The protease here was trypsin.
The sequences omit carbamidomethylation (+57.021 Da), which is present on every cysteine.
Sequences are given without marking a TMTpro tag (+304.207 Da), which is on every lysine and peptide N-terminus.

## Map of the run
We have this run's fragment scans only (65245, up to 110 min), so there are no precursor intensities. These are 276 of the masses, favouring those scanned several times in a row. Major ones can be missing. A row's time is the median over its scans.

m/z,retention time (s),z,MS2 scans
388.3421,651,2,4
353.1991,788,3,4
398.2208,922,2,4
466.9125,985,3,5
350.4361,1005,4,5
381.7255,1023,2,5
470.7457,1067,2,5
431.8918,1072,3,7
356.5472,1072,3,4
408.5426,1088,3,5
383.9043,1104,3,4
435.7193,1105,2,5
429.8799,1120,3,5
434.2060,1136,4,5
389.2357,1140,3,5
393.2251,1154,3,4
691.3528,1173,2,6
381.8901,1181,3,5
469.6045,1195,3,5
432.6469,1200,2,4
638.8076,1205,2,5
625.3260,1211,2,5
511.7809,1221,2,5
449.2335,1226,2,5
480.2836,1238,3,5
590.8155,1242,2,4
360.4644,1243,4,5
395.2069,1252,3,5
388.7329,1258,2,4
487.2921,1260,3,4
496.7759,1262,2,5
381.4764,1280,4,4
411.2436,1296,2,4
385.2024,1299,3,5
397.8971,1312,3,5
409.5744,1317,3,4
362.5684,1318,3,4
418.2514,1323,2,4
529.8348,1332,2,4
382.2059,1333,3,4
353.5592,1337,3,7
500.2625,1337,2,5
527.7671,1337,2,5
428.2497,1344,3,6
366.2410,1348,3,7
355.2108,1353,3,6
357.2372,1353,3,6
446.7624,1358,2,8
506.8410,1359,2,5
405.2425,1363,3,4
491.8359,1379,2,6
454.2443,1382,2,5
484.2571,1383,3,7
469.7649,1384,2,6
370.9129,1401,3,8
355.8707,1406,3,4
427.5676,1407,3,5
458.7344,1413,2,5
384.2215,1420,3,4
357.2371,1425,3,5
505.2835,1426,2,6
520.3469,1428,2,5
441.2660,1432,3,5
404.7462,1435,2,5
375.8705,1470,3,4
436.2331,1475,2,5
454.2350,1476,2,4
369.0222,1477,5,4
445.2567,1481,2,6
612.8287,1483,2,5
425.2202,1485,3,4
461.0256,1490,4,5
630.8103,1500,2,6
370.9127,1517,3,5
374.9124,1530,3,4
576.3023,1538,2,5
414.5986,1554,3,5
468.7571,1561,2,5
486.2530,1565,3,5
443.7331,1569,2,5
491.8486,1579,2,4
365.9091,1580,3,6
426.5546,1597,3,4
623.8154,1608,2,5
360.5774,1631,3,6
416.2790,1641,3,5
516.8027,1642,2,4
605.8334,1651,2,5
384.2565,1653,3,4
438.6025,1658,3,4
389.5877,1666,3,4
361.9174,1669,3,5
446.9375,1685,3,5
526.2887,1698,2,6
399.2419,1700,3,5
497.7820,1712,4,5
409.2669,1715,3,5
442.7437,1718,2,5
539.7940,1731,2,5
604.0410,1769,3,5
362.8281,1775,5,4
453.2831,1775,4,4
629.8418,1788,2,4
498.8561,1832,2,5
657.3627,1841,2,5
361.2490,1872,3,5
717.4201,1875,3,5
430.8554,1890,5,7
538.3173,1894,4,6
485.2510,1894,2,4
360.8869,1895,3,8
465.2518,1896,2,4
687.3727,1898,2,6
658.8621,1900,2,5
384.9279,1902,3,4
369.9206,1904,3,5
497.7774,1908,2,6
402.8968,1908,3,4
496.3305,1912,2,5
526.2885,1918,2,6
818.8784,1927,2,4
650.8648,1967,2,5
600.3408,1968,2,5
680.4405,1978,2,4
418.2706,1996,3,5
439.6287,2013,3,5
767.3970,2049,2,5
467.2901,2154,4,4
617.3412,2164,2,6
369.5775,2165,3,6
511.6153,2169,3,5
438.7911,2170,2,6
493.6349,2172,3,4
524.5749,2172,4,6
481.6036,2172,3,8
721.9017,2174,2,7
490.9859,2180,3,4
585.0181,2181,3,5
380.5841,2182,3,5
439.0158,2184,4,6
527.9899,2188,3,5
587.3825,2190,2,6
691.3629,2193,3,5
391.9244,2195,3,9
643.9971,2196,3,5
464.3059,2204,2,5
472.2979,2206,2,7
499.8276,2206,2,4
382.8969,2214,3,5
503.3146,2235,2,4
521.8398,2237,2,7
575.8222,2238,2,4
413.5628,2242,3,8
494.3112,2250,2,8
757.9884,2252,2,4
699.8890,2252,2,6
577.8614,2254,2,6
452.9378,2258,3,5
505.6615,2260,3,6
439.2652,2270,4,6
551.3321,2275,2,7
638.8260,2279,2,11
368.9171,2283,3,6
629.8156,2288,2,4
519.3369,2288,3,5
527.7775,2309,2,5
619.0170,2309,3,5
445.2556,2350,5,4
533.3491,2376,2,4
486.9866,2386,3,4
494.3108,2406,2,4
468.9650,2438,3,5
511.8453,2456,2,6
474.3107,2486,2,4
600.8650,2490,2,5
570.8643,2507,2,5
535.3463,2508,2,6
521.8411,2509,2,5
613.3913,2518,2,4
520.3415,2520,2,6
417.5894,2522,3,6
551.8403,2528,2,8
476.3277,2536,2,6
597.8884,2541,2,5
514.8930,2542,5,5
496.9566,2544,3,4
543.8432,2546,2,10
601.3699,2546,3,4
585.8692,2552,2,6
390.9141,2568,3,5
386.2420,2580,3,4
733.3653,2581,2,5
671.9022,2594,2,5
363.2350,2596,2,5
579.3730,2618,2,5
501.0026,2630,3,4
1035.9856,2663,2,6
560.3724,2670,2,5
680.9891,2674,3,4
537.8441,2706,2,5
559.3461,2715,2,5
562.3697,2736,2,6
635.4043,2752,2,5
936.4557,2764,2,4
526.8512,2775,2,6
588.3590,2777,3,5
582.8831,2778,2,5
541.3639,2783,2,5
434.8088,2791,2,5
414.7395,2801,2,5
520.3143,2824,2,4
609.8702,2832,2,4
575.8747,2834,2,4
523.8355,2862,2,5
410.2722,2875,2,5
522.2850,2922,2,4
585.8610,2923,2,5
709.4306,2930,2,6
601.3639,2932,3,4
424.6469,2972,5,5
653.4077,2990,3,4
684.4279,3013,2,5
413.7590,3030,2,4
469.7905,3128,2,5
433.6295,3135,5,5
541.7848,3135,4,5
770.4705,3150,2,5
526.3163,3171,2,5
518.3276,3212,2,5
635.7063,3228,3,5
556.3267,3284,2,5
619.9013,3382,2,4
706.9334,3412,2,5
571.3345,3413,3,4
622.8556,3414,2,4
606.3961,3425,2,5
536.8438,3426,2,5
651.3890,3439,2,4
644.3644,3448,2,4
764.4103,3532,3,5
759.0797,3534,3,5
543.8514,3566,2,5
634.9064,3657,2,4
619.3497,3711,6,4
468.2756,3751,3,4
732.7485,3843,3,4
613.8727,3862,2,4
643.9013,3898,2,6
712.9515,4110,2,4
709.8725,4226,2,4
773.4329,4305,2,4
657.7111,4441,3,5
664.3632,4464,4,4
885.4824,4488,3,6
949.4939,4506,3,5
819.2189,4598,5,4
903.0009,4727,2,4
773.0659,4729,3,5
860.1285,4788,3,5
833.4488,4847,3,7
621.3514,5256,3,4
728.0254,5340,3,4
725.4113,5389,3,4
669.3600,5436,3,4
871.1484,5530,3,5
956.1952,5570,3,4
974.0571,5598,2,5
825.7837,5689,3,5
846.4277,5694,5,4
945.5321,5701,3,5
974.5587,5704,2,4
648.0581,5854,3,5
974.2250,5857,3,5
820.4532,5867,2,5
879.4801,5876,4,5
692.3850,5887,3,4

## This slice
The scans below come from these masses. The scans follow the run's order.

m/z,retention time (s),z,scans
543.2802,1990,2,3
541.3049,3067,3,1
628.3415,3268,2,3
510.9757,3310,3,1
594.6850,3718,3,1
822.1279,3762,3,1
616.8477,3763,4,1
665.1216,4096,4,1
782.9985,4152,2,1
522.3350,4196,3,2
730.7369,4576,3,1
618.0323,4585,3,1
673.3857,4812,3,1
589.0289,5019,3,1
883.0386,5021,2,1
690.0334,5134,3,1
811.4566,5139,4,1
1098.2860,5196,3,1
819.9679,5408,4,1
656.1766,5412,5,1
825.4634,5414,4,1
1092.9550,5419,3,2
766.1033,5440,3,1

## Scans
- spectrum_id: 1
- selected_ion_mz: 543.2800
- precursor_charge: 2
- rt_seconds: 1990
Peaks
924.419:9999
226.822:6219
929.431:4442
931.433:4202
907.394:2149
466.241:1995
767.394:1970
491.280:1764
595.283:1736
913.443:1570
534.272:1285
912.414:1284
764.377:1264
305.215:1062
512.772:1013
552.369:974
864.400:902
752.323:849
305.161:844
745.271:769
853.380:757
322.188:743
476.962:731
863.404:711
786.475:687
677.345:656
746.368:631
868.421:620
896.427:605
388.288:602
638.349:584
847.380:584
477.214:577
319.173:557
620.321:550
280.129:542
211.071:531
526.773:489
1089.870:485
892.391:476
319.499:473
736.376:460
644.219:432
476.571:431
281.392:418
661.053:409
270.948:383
Peaks accounted for: 322.188 -> y2, 466.241 -> y4, 595.283 -> y5, 491.280 -> b2, 620.321 -> b3, 677.345 -> b4, 764.377 -> b5, 305.161 -> y2-17, 746.368 -> b5-18, 736.376 -> a5, 534.272 -> p-18(2+), 305.215 -> whole tag
Interpretation: GQ(+0.98)EGSFR [very likely]

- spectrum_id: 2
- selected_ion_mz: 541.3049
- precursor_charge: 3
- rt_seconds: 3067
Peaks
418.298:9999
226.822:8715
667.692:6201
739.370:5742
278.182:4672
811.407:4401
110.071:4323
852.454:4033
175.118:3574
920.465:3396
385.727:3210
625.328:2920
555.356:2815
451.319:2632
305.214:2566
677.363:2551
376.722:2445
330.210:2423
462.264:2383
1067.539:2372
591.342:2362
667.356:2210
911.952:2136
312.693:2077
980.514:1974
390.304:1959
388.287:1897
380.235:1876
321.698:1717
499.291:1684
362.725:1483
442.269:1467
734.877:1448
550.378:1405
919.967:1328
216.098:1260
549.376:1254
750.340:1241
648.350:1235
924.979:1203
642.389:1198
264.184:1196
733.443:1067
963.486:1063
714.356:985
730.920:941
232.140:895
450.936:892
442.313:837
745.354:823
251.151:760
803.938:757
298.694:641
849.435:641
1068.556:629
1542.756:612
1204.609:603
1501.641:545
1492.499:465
Peaks accounted for: 175.118 -> y1, 462.264 -> y4, 625.328 -> y5, 739.370 -> y6, 852.454 -> y7, 980.514 -> y8, 1067.539 -> y9, 1204.609 -> y10, 418.298 -> b1, 555.356 -> b2, 278.182 -> b2(2+), 642.389 -> b3, 321.698 -> b3(2+), 385.727 -> b4(2+), 442.269 -> b5(2+), 499.291 -> b6(2+), 963.486 -> y8-17, 312.693 -> b3-18(2+), 376.722 -> b4-18(2+), 390.304 -> a1, 216.098 -> int(SQ), 110.071 -> imm. H, 305.214 -> whole tag
Interpretation: LHSQLNYSSLR [near certain]

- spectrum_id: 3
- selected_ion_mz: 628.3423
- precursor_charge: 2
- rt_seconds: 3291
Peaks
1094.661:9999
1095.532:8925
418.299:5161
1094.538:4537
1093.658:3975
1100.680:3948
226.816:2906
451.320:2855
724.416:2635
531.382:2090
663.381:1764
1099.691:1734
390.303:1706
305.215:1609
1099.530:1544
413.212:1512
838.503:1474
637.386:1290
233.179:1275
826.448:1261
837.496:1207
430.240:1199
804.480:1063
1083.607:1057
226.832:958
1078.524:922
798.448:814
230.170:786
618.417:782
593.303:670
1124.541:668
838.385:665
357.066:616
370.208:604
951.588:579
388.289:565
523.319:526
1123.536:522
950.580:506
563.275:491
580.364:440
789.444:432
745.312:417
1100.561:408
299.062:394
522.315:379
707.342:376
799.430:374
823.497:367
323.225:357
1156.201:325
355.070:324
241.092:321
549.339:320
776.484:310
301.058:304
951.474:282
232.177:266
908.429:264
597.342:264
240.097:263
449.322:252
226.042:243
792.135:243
Peaks accounted for: 430.240 -> y4, 593.303 -> y5, 707.342 -> y6, 838.385 -> y7, 418.299 -> b1, 549.339 -> b2, 663.381 -> b3, 826.448 -> b4, 413.212 -> y4-17, 390.303 -> a1, 798.448 -> a4, 305.215 -> whole tag
Interpretation: LMNYPGTR [near certain]

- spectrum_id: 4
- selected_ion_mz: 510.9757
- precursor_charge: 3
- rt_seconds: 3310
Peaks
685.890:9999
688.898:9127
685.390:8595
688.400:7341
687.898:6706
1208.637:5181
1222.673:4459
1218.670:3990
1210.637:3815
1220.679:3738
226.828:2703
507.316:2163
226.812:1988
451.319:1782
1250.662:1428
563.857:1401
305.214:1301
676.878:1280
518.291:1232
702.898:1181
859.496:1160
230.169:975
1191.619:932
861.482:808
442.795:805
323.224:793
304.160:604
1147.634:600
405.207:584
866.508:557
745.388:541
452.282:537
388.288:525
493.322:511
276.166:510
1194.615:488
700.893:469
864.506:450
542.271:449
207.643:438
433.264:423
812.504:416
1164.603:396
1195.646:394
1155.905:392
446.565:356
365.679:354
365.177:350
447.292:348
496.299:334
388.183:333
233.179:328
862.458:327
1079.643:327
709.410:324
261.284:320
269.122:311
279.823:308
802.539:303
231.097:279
Peaks accounted for: 304.160 -> y2, 405.207 -> y3, 518.291 -> y4, 1079.643 -> y6, 452.282 -> b1, 442.795 -> b2(2+), 507.316 -> b3(2+), 563.857 -> b4(2+), 388.183 -> y3-17, 305.214 -> whole tag
Interpretation: FKELTER [very likely]

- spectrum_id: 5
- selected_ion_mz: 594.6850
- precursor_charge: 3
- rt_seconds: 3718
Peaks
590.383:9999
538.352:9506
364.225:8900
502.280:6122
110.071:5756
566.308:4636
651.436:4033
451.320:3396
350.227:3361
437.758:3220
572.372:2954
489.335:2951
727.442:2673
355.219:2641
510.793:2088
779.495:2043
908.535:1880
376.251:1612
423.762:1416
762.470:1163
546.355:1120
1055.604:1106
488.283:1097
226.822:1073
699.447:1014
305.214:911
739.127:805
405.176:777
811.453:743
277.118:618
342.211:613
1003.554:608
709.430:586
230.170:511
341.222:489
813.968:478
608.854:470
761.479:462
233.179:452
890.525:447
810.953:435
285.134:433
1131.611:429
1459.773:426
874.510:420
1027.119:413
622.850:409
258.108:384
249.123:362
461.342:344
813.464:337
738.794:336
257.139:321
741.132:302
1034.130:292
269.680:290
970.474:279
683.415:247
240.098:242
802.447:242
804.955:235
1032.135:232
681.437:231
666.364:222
Peaks accounted for: 451.320 -> y1, 538.352 -> y2, 269.680 -> y2(2+), 651.436 -> y3, 779.495 -> y4, 908.535 -> y5, 1055.604 -> y6, 376.251 -> b1, 489.335 -> b2, 590.383 -> b3, 727.442 -> b4, 364.225 -> b4(2+), 874.510 -> b5, 437.758 -> b5(2+), 1003.554 -> b6, 502.280 -> b6(2+), 1131.611 -> b7, 566.308 -> b7(2+), 622.850 -> b8(2+), 666.364 -> b9(2+), 761.479 -> y4-18, 762.470 -> y4-17, 890.525 -> y5-18, 572.372 -> b3-18, 709.430 -> b4-18, 355.219 -> b4-18(2+), 461.342 -> a2, 699.447 -> a4, 240.098 -> int(EQ-18), 249.123 -> int(FE-28), 257.139 -> int(HF-28), 258.108 -> int(EQ), 277.118 -> int(FE), 285.134 -> int(HF), 405.176 -> int(FEQ), 110.071 -> imm. H, 305.214 -> whole tag
Interpretation: ALTHFEQISK [near certain]

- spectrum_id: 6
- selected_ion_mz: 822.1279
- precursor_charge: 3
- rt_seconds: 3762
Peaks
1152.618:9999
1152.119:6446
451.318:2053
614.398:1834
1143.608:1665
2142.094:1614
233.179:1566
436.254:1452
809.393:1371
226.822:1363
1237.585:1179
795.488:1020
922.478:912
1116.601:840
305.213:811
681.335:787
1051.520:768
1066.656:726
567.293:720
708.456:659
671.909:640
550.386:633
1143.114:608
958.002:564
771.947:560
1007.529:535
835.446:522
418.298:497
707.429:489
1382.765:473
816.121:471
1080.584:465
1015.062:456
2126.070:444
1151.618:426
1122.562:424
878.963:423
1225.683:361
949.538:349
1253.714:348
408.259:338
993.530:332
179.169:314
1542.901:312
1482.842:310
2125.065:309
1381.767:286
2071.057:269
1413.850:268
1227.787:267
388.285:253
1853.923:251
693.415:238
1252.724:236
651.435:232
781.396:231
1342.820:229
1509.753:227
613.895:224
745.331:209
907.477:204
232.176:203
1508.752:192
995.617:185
Peaks accounted for: 451.318 -> y1, 550.386 -> y2, 651.435 -> y3, 708.456 -> y4, 795.488 -> y5, 1227.787 -> y6, 614.398 -> y6(2+), 1342.820 -> y7, 671.909 -> y7(2+), 1413.850 -> y8, 707.429 -> y8(2+), 1542.901 -> y9, 771.947 -> y9(2+), 949.538 -> y12(2+), 1015.062 -> y13(2+), 436.254 -> b1, 567.293 -> b2, 681.335 -> b3, 809.393 -> b4, 922.478 -> b5, 1051.520 -> b6, 1122.562 -> b7, 1237.585 -> b8, 835.446 -> b9(2+), 878.963 -> b10(2+), 907.477 -> b11(2+), 958.002 -> b12(2+), 1007.529 -> b13(2+), 408.259 -> a1, 781.396 -> a4, 816.121 -> p-18(3+), 305.213 -> whole tag
Interpretation: MMNQIEADKSGTVK [near certain]

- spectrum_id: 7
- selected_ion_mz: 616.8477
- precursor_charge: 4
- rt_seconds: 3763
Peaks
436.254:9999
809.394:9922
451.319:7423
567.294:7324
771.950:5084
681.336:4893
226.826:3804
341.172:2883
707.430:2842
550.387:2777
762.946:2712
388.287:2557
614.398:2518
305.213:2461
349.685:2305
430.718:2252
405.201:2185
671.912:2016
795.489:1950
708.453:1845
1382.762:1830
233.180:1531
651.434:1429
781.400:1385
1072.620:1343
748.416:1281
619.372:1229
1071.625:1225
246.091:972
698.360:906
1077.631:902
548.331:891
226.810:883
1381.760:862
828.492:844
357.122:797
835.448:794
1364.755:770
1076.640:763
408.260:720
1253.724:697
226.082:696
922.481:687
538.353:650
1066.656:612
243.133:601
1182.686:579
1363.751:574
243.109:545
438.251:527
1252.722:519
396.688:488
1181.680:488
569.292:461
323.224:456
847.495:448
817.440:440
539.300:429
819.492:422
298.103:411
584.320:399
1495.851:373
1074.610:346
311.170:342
Same neutral mass as scan 6, at another charge and at about the same time. The peaks in common include that scan's y2, y3, y4, y5, y6(2+), y7(2+), y8(2+) and y9(2+).
Peaks accounted for: 451.319 -> y1, 550.387 -> y2, 651.434 -> y3, 708.453 -> y4, 795.489 -> y5, 614.398 -> y6(2+), 671.912 -> y7(2+), 707.430 -> y8(2+), 771.950 -> y9(2+), 828.492 -> y10(2+), 436.254 -> b1, 567.294 -> b2, 681.336 -> b3, 809.394 -> b4, 922.481 -> b5, 835.448 -> b9(2+), 762.946 -> y9-18(2+), 819.492 -> y10-18(2+), 408.260 -> a1, 539.300 -> a2, 781.400 -> a4, 243.109 -> int(NQ), 243.133 -> int(IE), 246.091 -> int(MN), 548.331 -> int(DK), 619.372 -> int(ADK), 748.416 -> int(EADK), 305.213 -> whole tag
Interpretation: MMNQIEADKSGTVK [near certain]

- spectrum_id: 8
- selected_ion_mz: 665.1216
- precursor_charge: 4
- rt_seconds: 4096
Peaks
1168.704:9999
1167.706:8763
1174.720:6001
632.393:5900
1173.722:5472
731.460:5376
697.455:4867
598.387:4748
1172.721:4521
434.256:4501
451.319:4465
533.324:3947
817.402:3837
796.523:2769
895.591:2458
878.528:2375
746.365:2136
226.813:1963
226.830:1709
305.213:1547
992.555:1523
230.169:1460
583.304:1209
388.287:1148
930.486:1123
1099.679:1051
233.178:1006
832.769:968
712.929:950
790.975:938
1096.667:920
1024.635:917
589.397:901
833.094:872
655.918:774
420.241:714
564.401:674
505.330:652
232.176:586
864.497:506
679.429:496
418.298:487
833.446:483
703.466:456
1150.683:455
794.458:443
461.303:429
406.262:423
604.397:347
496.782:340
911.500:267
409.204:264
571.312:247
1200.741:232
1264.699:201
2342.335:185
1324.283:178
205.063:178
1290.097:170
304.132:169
Peaks accounted for: 451.319 -> y1, 564.401 -> y2, 679.429 -> y3, 794.458 -> y4, 992.555 -> y6, 496.782 -> y6(2+), 712.929 -> y7(2+), 790.975 -> y9(2+), 864.497 -> y10(2+), 420.241 -> b1, 583.304 -> b2, 746.365 -> b3, 817.402 -> b4, 930.486 -> b5, 305.213 -> whole tag
Interpretation: DYYAIM(+15.99)GVKPTDDLK [near certain]

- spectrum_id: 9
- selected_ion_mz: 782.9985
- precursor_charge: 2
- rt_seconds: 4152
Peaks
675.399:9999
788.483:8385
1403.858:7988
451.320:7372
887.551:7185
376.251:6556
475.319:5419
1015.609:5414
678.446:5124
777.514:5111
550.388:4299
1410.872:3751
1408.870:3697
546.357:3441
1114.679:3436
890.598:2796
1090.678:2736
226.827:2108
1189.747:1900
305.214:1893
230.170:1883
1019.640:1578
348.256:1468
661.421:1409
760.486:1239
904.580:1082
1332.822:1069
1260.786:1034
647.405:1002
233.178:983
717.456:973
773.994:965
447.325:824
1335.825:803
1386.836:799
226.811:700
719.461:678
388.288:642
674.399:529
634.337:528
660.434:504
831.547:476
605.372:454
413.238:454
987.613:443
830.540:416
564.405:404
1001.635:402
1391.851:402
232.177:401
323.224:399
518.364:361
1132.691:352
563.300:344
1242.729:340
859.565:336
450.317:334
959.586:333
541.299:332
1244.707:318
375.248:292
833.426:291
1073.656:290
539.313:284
Peaks accounted for: 451.320 -> y1, 550.388 -> y2, 678.446 -> y3, 777.514 -> y4, 890.598 -> y5, 1019.640 -> y6, 1090.678 -> y7, 1189.747 -> y8, 376.251 -> b1, 475.319 -> b2, 546.357 -> b3, 675.399 -> b4, 788.483 -> b5, 887.551 -> b6, 1015.609 -> b7, 1114.679 -> b8, 660.434 -> y3-18, 661.421 -> y3-17, 760.486 -> y4-17, 1001.635 -> y6-18, 1073.656 -> y7-17, 348.256 -> a1, 447.325 -> a2, 518.364 -> a3, 647.405 -> a4, 987.613 -> a7, 773.994 -> p-18(2+), 413.238 -> int(VAEI), 305.214 -> whole tag
Interpretation: AVAEIVQVK [near certain]

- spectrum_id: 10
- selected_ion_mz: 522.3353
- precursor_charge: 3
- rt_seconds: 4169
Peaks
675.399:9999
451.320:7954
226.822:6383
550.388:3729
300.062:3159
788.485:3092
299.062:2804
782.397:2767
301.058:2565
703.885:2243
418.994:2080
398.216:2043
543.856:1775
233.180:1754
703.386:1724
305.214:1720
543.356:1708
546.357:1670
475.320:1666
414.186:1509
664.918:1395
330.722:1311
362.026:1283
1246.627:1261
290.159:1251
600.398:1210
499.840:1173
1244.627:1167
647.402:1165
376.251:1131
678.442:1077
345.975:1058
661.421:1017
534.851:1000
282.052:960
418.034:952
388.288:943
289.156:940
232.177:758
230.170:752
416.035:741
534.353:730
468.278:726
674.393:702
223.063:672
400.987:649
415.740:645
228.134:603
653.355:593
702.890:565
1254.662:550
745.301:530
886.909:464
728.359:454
Same neutral mass as scan 9, at another charge and at about the same time. The peaks in common include scan 9's b1, b2, b3, b4, b5, y1, y2 and y3.
Peaks accounted for: 451.320 -> y1, 550.388 -> y2, 678.442 -> y3, 376.251 -> b1, 475.320 -> b2, 546.357 -> b3, 675.399 -> b4, 788.485 -> b5, 661.421 -> y3-17, 647.402 -> a4, 305.214 -> whole tag
Interpretation: AVAEIVQVK [near certain]

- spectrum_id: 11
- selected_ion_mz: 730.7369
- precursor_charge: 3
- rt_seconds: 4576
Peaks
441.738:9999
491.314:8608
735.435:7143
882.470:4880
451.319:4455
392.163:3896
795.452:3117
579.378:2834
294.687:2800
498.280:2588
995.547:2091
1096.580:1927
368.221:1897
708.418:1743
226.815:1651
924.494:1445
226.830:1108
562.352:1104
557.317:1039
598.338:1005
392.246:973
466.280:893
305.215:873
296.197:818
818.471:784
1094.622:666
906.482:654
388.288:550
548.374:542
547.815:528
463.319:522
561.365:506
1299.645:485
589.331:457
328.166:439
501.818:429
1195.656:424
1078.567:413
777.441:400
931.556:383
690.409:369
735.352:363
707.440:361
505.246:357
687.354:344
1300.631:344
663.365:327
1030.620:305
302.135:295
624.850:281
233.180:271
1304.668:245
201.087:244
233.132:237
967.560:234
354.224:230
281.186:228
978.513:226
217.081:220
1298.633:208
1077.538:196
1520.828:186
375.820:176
Peaks accounted for: 451.319 -> y1, 579.378 -> y2, 708.418 -> y3, 795.452 -> y4, 924.494 -> y5, 1096.580 -> y7, 392.246 -> b1, 491.314 -> b2, 735.435 -> b4, 882.470 -> b5, 995.547 -> b6, 1094.622 -> b7, 561.365 -> y2-18, 562.352 -> y2-17, 690.409 -> y3-18, 777.441 -> y4-18, 906.482 -> y5-18, 978.513 -> y6-17, 1078.567 -> y7-18, 818.471 -> b5-64, 931.556 -> b6-64, 1030.620 -> b7-64, 463.319 -> a2, 707.440 -> a4, 967.560 -> a6, 201.087 -> int(AE), 217.081 -> int(ES), 302.135 -> int(TAE), 392.163 -> int(PFM(+15.99)), 505.246 -> int(PFM(+15.99)L), 305.215 -> whole tag
Interpretation: SVPFM(+15.99)LVTAESEQK [near certain]

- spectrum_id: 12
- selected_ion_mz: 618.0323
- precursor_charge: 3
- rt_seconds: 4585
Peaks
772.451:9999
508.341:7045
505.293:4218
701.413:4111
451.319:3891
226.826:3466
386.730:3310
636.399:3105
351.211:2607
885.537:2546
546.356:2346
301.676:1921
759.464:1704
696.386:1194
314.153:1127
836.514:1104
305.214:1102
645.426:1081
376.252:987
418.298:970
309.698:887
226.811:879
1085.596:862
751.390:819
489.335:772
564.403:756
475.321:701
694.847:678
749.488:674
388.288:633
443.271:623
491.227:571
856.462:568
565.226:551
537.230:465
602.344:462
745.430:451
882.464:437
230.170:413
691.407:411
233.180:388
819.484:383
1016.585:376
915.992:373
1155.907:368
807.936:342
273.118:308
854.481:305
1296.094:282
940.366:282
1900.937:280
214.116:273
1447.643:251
Peaks accounted for: 451.319 -> y1, 508.341 -> y2, 636.399 -> y3, 749.488 -> y4, 836.514 -> y5, 376.252 -> b1, 505.293 -> b2, 602.344 -> b3, 701.413 -> b4, 772.451 -> b5, 885.537 -> b6, 1016.585 -> b7, 819.484 -> y5-17, 1085.596 -> b8-18, 305.214 -> whole tag
Interpretation: AEPVALMSLQGK [near certain]

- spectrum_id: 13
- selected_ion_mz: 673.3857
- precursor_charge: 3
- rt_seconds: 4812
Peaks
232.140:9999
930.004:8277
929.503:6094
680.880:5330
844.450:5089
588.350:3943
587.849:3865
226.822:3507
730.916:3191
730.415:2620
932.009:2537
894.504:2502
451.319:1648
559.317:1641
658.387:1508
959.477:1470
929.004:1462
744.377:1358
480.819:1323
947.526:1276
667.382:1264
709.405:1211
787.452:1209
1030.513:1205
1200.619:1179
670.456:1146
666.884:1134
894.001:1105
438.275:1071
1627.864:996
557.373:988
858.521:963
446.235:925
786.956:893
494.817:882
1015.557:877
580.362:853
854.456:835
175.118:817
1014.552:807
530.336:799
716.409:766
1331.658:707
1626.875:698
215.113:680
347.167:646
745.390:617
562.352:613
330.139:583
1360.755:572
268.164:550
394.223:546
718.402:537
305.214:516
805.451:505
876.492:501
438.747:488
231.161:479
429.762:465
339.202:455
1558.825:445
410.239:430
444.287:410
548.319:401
Peaks accounted for: 175.118 -> y1, 232.140 -> y2, 347.167 -> y3, 446.235 -> y4, 559.317 -> y5, 658.387 -> y6, 844.450 -> y8, 959.477 -> y9, 1030.513 -> y10, 1200.619 -> y12, 1331.658 -> y13, 231.161 -> b1(2+), 438.275 -> b5(2+), 494.817 -> b6(2+), 530.336 -> b7(2+), 587.849 -> b8(2+), 1360.755 -> b10, 680.880 -> b10(2+), 730.415 -> b11(2+), 786.956 -> b12(2+), 894.001 -> b14(2+), 215.113 -> y2-17, 330.139 -> y3-17, 557.373 -> b2-17, 670.456 -> b3-17, 858.521 -> b5-17, 429.762 -> b5-17(2+), 667.382 -> p-18(3+), 305.214 -> whole tag, 588.350 -> b8(2+) iso1, 730.916 -> b11(2+) iso1, 787.452 -> b12(2+) iso1
Interpretation: RLIMGLADGEVLVDGR [near certain]

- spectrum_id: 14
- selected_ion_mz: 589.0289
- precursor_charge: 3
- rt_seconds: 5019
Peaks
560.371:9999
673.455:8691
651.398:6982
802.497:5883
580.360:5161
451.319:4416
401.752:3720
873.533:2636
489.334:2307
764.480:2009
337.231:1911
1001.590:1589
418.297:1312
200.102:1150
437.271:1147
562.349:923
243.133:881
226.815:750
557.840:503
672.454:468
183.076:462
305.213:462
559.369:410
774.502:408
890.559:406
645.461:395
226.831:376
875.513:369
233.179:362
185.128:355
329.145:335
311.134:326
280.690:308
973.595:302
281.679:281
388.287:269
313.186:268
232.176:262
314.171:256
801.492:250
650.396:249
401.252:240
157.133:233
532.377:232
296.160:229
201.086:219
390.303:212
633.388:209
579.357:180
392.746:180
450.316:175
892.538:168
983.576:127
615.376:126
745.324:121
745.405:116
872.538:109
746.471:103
Peaks accounted for: 451.319 -> y1, 580.360 -> y2, 651.398 -> y3, 764.480 -> y4, 892.538 -> y5, 418.297 -> b1, 489.334 -> b2, 560.371 -> b3, 673.455 -> b4, 802.497 -> b5, 873.533 -> b6, 1001.590 -> b7, 562.349 -> y2-18, 281.679 -> y2-18(2+), 633.388 -> y3-18, 746.471 -> y4-18, 875.513 -> y5-17, 983.576 -> b7-18, 390.303 -> a1, 532.377 -> a3, 645.461 -> a4, 774.502 -> a5, 973.595 -> a7, 157.133 -> int(AL-28), 183.076 -> int(EA-18), 185.128 -> int(AL), 200.102 -> int(AQ), 201.086 -> int(EA), 243.133 -> int(LE), 296.160 -> int(ALE-18), 311.134 -> int(EAQ-18), 313.186 -> int(AQL), 314.171 -> int(ALE), 329.145 -> int(EAQ), 305.213 -> whole tag
Interpretation: LAALEAQLAEK [near certain]

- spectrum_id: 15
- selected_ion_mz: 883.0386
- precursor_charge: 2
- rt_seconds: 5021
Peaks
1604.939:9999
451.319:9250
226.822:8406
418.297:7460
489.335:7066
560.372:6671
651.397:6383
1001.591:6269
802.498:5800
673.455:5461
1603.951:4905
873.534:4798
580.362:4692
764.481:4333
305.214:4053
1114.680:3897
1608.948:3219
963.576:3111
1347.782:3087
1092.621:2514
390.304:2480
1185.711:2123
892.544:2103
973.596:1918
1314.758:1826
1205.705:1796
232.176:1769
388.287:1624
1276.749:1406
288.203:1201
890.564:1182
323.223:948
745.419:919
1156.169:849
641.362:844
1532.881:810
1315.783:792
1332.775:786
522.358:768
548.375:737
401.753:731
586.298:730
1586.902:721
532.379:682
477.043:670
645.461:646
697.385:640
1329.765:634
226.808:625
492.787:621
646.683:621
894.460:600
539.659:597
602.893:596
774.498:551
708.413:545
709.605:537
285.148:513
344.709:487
The same neutral mass as scan 14, in a different charge state and at about the same time. Recurring here: that scan's b5, b6, b7, y1, y2, y3, y4 and y5.
Peaks accounted for: 451.319 -> y1, 580.362 -> y2, 651.397 -> y3, 764.481 -> y4, 892.544 -> y5, 963.576 -> y6, 1092.621 -> y7, 1205.705 -> y8, 1276.749 -> y9, 1347.782 -> y10, 418.297 -> b1, 489.335 -> b2, 560.372 -> b3, 673.455 -> b4, 802.498 -> b5, 873.534 -> b6, 1001.591 -> b7, 1114.680 -> b8, 1185.711 -> b9, 1314.758 -> b10, 1329.765 -> y10-18, 390.304 -> a1, 532.379 -> a3, 645.461 -> a4, 774.498 -> a5, 973.596 -> a7, 305.214 -> whole tag
Interpretation: LAALEAQLAEK [near certain]

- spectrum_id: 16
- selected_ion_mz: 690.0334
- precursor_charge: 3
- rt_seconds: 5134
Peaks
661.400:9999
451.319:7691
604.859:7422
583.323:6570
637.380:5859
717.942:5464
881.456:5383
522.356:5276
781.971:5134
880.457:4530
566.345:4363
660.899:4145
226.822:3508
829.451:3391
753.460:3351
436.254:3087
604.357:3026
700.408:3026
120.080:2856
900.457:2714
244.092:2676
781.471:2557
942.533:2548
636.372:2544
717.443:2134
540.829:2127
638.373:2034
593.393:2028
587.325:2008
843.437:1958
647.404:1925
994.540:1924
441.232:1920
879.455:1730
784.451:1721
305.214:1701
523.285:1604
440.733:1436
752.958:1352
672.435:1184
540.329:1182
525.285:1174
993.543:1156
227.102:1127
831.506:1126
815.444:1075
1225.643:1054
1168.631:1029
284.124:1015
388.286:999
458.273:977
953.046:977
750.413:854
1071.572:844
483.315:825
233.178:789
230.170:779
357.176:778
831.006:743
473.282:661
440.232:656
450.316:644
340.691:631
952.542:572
Peaks accounted for: 473.282 -> y4, 587.325 -> y5, 700.408 -> y6, 829.451 -> y7, 942.533 -> y8, 1071.572 -> y9, 1168.631 -> y10, 1225.643 -> y11, 436.254 -> b1, 583.323 -> b2, 843.437 -> b4, 900.457 -> b5, 815.444 -> a4, 284.124 -> int(GPE), 357.176 -> int(EIN), 120.080 -> imm. F, 305.214 -> whole tag
Interpretation: MFPYGPELEINANLR [near certain]

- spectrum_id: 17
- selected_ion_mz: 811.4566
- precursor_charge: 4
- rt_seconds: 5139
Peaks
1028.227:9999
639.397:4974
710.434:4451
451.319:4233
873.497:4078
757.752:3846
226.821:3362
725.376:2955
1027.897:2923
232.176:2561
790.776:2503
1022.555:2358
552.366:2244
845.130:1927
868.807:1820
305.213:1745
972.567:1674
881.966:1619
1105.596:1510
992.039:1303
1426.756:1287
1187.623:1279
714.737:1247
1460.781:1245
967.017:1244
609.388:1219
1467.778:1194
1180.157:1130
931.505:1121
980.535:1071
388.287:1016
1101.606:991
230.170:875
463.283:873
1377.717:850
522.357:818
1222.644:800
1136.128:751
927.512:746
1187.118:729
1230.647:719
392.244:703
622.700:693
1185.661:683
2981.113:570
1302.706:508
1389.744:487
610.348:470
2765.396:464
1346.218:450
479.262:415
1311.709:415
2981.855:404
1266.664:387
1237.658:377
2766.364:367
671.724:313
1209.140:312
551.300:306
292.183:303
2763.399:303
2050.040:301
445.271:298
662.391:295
Peaks accounted for: 451.319 -> y1, 552.366 -> y2, 639.397 -> y3, 710.434 -> y4, 873.497 -> y5, 972.567 -> y6, 1101.606 -> y7, 1230.647 -> y8, 1377.717 -> y9, 927.512 -> y15(3+), 392.244 -> b1, 463.283 -> b2, 610.348 -> b3, 725.376 -> b4, 622.700 -> b8(3+), 671.724 -> b9(3+), 714.737 -> b10(3+), 1136.128 -> b11(2+), 757.752 -> b11(3+), 1185.661 -> b12(2+), 790.776 -> b12(3+), 845.130 -> b13(3+), 1302.706 -> b14(2+), 868.807 -> b14(3+), 1346.218 -> b15(2+), 931.505 -> b16(3+), 445.271 -> b2-18, 305.213 -> whole tag
Interpretation: SAFDEFKKFEEVYASTK [near certain]

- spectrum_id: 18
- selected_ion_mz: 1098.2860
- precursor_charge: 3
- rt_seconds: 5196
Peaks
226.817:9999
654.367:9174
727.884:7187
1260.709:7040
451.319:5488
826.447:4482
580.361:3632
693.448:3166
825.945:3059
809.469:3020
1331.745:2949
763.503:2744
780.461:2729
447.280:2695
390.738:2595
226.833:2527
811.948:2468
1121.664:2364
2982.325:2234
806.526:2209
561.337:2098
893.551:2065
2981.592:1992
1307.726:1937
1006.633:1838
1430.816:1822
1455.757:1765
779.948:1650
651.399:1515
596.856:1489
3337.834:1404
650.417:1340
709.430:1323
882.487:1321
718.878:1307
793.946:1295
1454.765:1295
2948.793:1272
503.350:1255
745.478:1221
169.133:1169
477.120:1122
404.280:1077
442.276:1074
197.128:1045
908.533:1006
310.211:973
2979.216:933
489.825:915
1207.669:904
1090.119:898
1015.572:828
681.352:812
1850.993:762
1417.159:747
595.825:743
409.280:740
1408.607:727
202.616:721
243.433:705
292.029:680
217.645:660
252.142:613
Peaks accounted for: 451.319 -> y1, 580.361 -> y2, 693.448 -> y3, 806.526 -> y4, 1260.709 -> y8, 1331.745 -> y9, 1430.816 -> y10, 442.276 -> b1, 709.430 -> b4, 780.461 -> b5, 390.738 -> b5(2+), 893.551 -> b6, 447.280 -> b6(2+), 1006.633 -> b7, 1121.664 -> b8, 561.337 -> b8(2+), 596.856 -> b9(2+), 1307.726 -> b10, 654.367 -> b10(2+), 1454.765 -> b11, 727.884 -> b11(2+), 825.945 -> b13(2+), 882.487 -> b14(2+), 718.878 -> b11-18(2+), 169.133 -> int(PV-28), 197.128 -> int(PV), 310.211 -> int(PVI), 409.280 -> int(PVIV), 681.352 -> int(PNNELL), 826.447 -> b13(2+) iso1, 1455.757 -> b11 iso1
Interpretation: HGPLALIDADM(+15.99)PVIVVAPNNELLEK [near certain]

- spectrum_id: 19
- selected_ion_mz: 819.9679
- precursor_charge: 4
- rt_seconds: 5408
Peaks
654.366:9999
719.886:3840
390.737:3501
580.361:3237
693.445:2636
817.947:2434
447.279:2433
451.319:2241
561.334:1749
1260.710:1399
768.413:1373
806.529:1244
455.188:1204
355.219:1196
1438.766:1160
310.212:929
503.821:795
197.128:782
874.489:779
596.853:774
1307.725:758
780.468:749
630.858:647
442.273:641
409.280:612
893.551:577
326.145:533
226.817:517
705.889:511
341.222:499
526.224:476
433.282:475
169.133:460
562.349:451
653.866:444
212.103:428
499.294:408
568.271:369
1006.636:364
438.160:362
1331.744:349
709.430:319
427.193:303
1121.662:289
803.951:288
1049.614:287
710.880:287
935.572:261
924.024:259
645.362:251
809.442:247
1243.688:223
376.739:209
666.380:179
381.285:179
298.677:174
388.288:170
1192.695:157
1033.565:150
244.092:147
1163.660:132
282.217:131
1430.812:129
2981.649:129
Relative to scan 18, the neutral mass is about 15.99 Da lighter. Recurring here: scan 18's b10(2+), y1, y2, y3, y4, y8, y9 and y10. Moved by the same mass, divided by the ion's charge: that scan's b11 to 1438.766, b11(2+) to 719.886, b13(2+) to 817.947, b14(2+) to 874.489.
Peaks accounted for: 451.319 -> y1, 580.361 -> y2, 693.445 -> y3, 806.529 -> y4, 935.572 -> y5, 1049.614 -> y6, 1163.660 -> y7, 1260.710 -> y8, 630.858 -> y8(2+), 1331.744 -> y9, 666.380 -> y9(2+), 1430.812 -> y10, 442.273 -> b1, 499.294 -> b2, 298.677 -> b3(2+), 709.430 -> b4, 355.219 -> b4(2+), 780.468 -> b5, 390.737 -> b5(2+), 893.551 -> b6, 447.279 -> b6(2+), 1006.636 -> b7, 503.821 -> b7(2+), 1121.662 -> b8, 561.334 -> b8(2+), 1192.695 -> b9, 596.853 -> b9(2+), 1307.725 -> b10, 654.366 -> b10(2+), 1438.766 -> b11, 719.886 -> b11(2+), 768.413 -> b12(2+), 817.947 -> b13(2+), 874.489 -> b14(2+), 924.024 -> b15(2+), 562.349 -> y2-18, 1243.688 -> y8-17, 645.362 -> b10-18(2+), 710.880 -> b11-18(2+), 169.133 -> int(PV-28), 197.128 -> int(PV), 212.103 -> int(PN), 244.092 -> int(NE), 310.212 -> int(PVI), 326.145 -> int(PNN), 409.280 -> int(PVIV), 455.188 -> int(PNNE), 568.271 -> int(PNNEL)
Interpretation: HGPLALIDADMPVIVVAPNNELLEK [near certain]

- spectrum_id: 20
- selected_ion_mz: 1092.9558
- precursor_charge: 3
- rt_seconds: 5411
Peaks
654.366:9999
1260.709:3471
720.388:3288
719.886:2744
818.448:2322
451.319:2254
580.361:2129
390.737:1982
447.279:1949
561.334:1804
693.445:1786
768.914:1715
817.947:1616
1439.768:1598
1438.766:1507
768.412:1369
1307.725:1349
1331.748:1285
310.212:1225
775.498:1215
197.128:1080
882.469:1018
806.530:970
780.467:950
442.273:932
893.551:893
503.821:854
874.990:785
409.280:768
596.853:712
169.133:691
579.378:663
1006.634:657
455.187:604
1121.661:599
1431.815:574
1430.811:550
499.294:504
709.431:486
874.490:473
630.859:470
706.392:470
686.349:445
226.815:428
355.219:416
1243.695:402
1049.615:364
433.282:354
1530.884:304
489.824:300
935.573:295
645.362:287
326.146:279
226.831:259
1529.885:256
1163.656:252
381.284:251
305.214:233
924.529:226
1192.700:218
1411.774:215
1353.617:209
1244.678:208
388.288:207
Same neutral mass as scan 19, in a different charge state and at about the same time. The peaks in common include that scan's y4, y5, y6, y7, y8, y8(2+), y9 and y10.
Peaks accounted for: 451.319 -> y1, 580.361 -> y2, 693.445 -> y3, 806.530 -> y4, 935.573 -> y5, 1049.615 -> y6, 1163.656 -> y7, 1260.709 -> y8, 630.859 -> y8(2+), 1331.748 -> y9, 1430.811 -> y10, 1529.885 -> y11, 442.273 -> b1, 499.294 -> b2, 709.431 -> b4, 355.219 -> b4(2+), 780.467 -> b5, 390.737 -> b5(2+), 893.551 -> b6, 447.279 -> b6(2+), 1006.634 -> b7, 503.821 -> b7(2+), 1121.661 -> b8, 561.334 -> b8(2+), 1192.700 -> b9, 596.853 -> b9(2+), 1307.725 -> b10, 654.366 -> b10(2+), 1438.766 -> b11, 719.886 -> b11(2+), 768.412 -> b12(2+), 817.947 -> b13(2+), 874.490 -> b14(2+), 645.362 -> b10-18(2+), 169.133 -> int(PV-28), 197.128 -> int(PV), 310.212 -> int(PVI), 326.146 -> int(PNN), 409.280 -> int(PVIV), 455.187 -> int(PNNE), 305.214 -> whole tag, 720.388 -> b11(2+) iso1, 768.914 -> b12(2+) iso1, 818.448 -> b13(2+) iso1, 874.990 -> b14(2+) iso1, 1431.815 -> y10 iso1, 1439.768 -> b11 iso1, 1530.884 -> y11 iso1
Interpretation: HGPLALIDADMPVIVVAPNNELLEK [near certain]

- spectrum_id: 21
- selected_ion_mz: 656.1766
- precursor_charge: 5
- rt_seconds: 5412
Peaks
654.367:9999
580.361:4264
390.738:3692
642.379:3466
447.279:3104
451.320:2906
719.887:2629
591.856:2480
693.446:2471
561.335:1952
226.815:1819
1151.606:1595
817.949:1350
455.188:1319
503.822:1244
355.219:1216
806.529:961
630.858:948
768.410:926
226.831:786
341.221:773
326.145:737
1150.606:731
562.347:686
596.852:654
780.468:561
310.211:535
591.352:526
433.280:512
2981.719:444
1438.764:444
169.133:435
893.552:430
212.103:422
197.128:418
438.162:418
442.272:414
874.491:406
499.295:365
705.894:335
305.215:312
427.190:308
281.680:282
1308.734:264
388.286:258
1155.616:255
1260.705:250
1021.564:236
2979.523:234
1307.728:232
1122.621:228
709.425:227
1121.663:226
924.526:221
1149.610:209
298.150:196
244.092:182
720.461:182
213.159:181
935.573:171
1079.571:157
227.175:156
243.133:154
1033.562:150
Same neutral mass as scan 20, in a different charge state and at about the same time. Recurring here: scan 20's b14(2+), y1, y2, y3, y4, y5, y8 and y8(2+).
Peaks accounted for: 451.320 -> y1, 580.361 -> y2, 693.446 -> y3, 806.529 -> y4, 935.573 -> y5, 1260.705 -> y8, 630.858 -> y8(2+), 442.272 -> b1, 499.295 -> b2, 709.425 -> b4, 355.219 -> b4(2+), 780.468 -> b5, 390.738 -> b5(2+), 893.552 -> b6, 447.279 -> b6(2+), 503.822 -> b7(2+), 1121.663 -> b8, 561.335 -> b8(2+), 596.852 -> b9(2+), 1307.728 -> b10, 654.367 -> b10(2+), 1438.764 -> b11, 719.887 -> b11(2+), 768.410 -> b12(2+), 817.949 -> b13(2+), 874.491 -> b14(2+), 562.347 -> y2-18, 281.680 -> y2-18(2+), 169.133 -> int(PV-28), 197.128 -> int(PV), 212.103 -> int(PN), 213.159 -> int(VI), 227.175 -> int(LI), 243.133 -> int(EL), 244.092 -> int(NE), 310.211 -> int(PVI), 326.145 -> int(PNN), 455.188 -> int(PNNE), 305.215 -> whole tag, 1308.734 -> b10 iso1
Interpretation: HGPLALIDADMPVIVVAPNNELLEK [near certain]

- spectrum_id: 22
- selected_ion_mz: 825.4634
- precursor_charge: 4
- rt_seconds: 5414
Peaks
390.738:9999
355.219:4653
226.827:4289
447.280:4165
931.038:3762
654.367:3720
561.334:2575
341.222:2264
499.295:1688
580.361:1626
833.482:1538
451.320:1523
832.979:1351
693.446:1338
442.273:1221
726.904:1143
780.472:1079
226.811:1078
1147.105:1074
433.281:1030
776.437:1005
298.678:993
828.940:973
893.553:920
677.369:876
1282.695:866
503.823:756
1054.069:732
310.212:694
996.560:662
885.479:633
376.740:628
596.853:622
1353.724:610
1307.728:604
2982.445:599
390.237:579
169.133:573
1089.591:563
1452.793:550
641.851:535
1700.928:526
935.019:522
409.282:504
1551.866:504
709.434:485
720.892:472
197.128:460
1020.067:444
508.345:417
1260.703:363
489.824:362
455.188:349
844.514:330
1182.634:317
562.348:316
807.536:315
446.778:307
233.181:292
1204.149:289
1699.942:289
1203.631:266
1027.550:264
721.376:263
Compared with scan 21, the neutral mass is about 21.98 Da heavier. The peaks in common include that scan's b7(2+), b8(2+), b9(2+), b10, b10(2+), y1, y2 and y3. Shifted by that mass, divided by the ion's charge: that scan's y8 to 1282.695, y8(2+) to 641.851.
Peaks accounted for: 451.320 -> y1, 580.361 -> y2, 693.446 -> y3, 1282.695 -> y8, 641.851 -> y8(2+), 1353.724 -> y9, 677.369 -> y9(2+), 1452.793 -> y10, 726.904 -> y10(2+), 1551.866 -> y11, 776.437 -> y11(2+), 832.979 -> y12(2+), 931.038 -> y14(2+), 996.560 -> y15(2+), 1054.069 -> y16(2+), 1089.591 -> y17(2+), 1147.105 -> y18(2+), 442.273 -> b1, 499.295 -> b2, 298.678 -> b3(2+), 709.434 -> b4, 355.219 -> b4(2+), 780.472 -> b5, 390.738 -> b5(2+), 893.553 -> b6, 447.280 -> b6(2+), 503.823 -> b7(2+), 561.334 -> b8(2+), 596.853 -> b9(2+), 1307.728 -> b10, 654.367 -> b10(2+), 562.348 -> y2-18, 169.133 -> int(PV-28), 197.128 -> int(PV), 310.212 -> int(PVI), 409.282 -> int(PVIV), 833.482 -> y12(2+) iso1
Interpretation: HGPLALIDADMPVIVVAPNNELLEK, carrying a sodium ion in place of a proton (+21.982 Da) at an undetermined site [very likely]

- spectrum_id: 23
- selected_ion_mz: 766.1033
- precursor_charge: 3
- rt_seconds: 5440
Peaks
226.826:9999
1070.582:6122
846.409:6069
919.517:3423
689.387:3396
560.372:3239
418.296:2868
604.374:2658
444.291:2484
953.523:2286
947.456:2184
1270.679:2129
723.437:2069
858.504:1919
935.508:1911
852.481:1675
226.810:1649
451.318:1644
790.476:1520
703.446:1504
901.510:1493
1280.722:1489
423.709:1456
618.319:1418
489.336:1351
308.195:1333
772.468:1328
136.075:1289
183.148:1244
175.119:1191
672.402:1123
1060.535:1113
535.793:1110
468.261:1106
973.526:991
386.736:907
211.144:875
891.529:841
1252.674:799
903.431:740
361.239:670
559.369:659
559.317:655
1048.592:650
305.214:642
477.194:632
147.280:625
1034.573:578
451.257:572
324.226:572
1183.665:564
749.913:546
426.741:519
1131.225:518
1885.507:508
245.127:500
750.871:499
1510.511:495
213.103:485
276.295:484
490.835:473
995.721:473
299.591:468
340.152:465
Peaks accounted for: 175.119 -> y1, 444.291 -> y4, 559.317 -> y5, 672.402 -> y6, 858.504 -> y8, 973.526 -> y9, 1070.582 -> y10, 535.793 -> y10(2+), 1183.665 -> y11, 1280.722 -> y12, 689.387 -> y13(2+), 418.296 -> b1, 604.374 -> b2, 703.446 -> b3, 790.476 -> b4, 919.517 -> b5, 772.468 -> b4-18, 901.510 -> b5-18, 891.529 -> a5, 308.195 -> int(PPL), 305.214 -> whole tag
Interpretation: LWVSEPPLPDSVIDVGLR [near certain]
Likely co-fragmented peptide: AIAYETIQLDNGSLPLLTPMSEVAGR (4+), giving 489.336 -> b2, 560.372 -> b3, 618.319 -> y6, 723.437 -> b4, 846.409 -> y8, 852.481 -> b5, 947.456 -> y9, 953.523 -> b6, 1060.535 -> y10, 1270.679 -> y12

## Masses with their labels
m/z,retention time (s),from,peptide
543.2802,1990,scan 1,GQ(+0.98)EGSFR
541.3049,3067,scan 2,LHSQLNYSSLR
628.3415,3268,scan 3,LMNYPGTR
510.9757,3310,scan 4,FKELTER
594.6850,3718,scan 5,ALTHFEQISK
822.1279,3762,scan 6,MMNQIEADKSGTVK
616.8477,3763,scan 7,MMNQIEADKSGTVK
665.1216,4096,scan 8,DYYAIM(+15.99)GVKPTDDLK
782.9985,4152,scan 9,AVAEIVQVK
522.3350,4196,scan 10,AVAEIVQVK
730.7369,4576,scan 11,SVPFM(+15.99)LVTAESEQK
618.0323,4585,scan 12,AEPVALMSLQGK
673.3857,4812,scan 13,RLIMGLADGEVLVDGR
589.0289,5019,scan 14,LAALEAQLAEK
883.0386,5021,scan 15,LAALEAQLAEK
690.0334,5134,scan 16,MFPYGPELEINANLR
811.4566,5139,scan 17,SAFDEFKKFEEVYASTK
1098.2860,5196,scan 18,HGPLALIDADM(+15.99)PVIVVAPNNELLEK
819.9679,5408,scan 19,HGPLALIDADMPVIVVAPNNELLEK
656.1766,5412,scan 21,HGPLALIDADMPVIVVAPNNELLEK
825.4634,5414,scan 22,"HGPLALIDADMPVIVVAPNNELLEK, carrying a sodium ion in place of a proton (+21.982 Da) at an undetermined site"
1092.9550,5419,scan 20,HGPLALIDADMPVIVVAPNNELLEK
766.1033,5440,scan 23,LWVSEPPLPDSVIDVGLR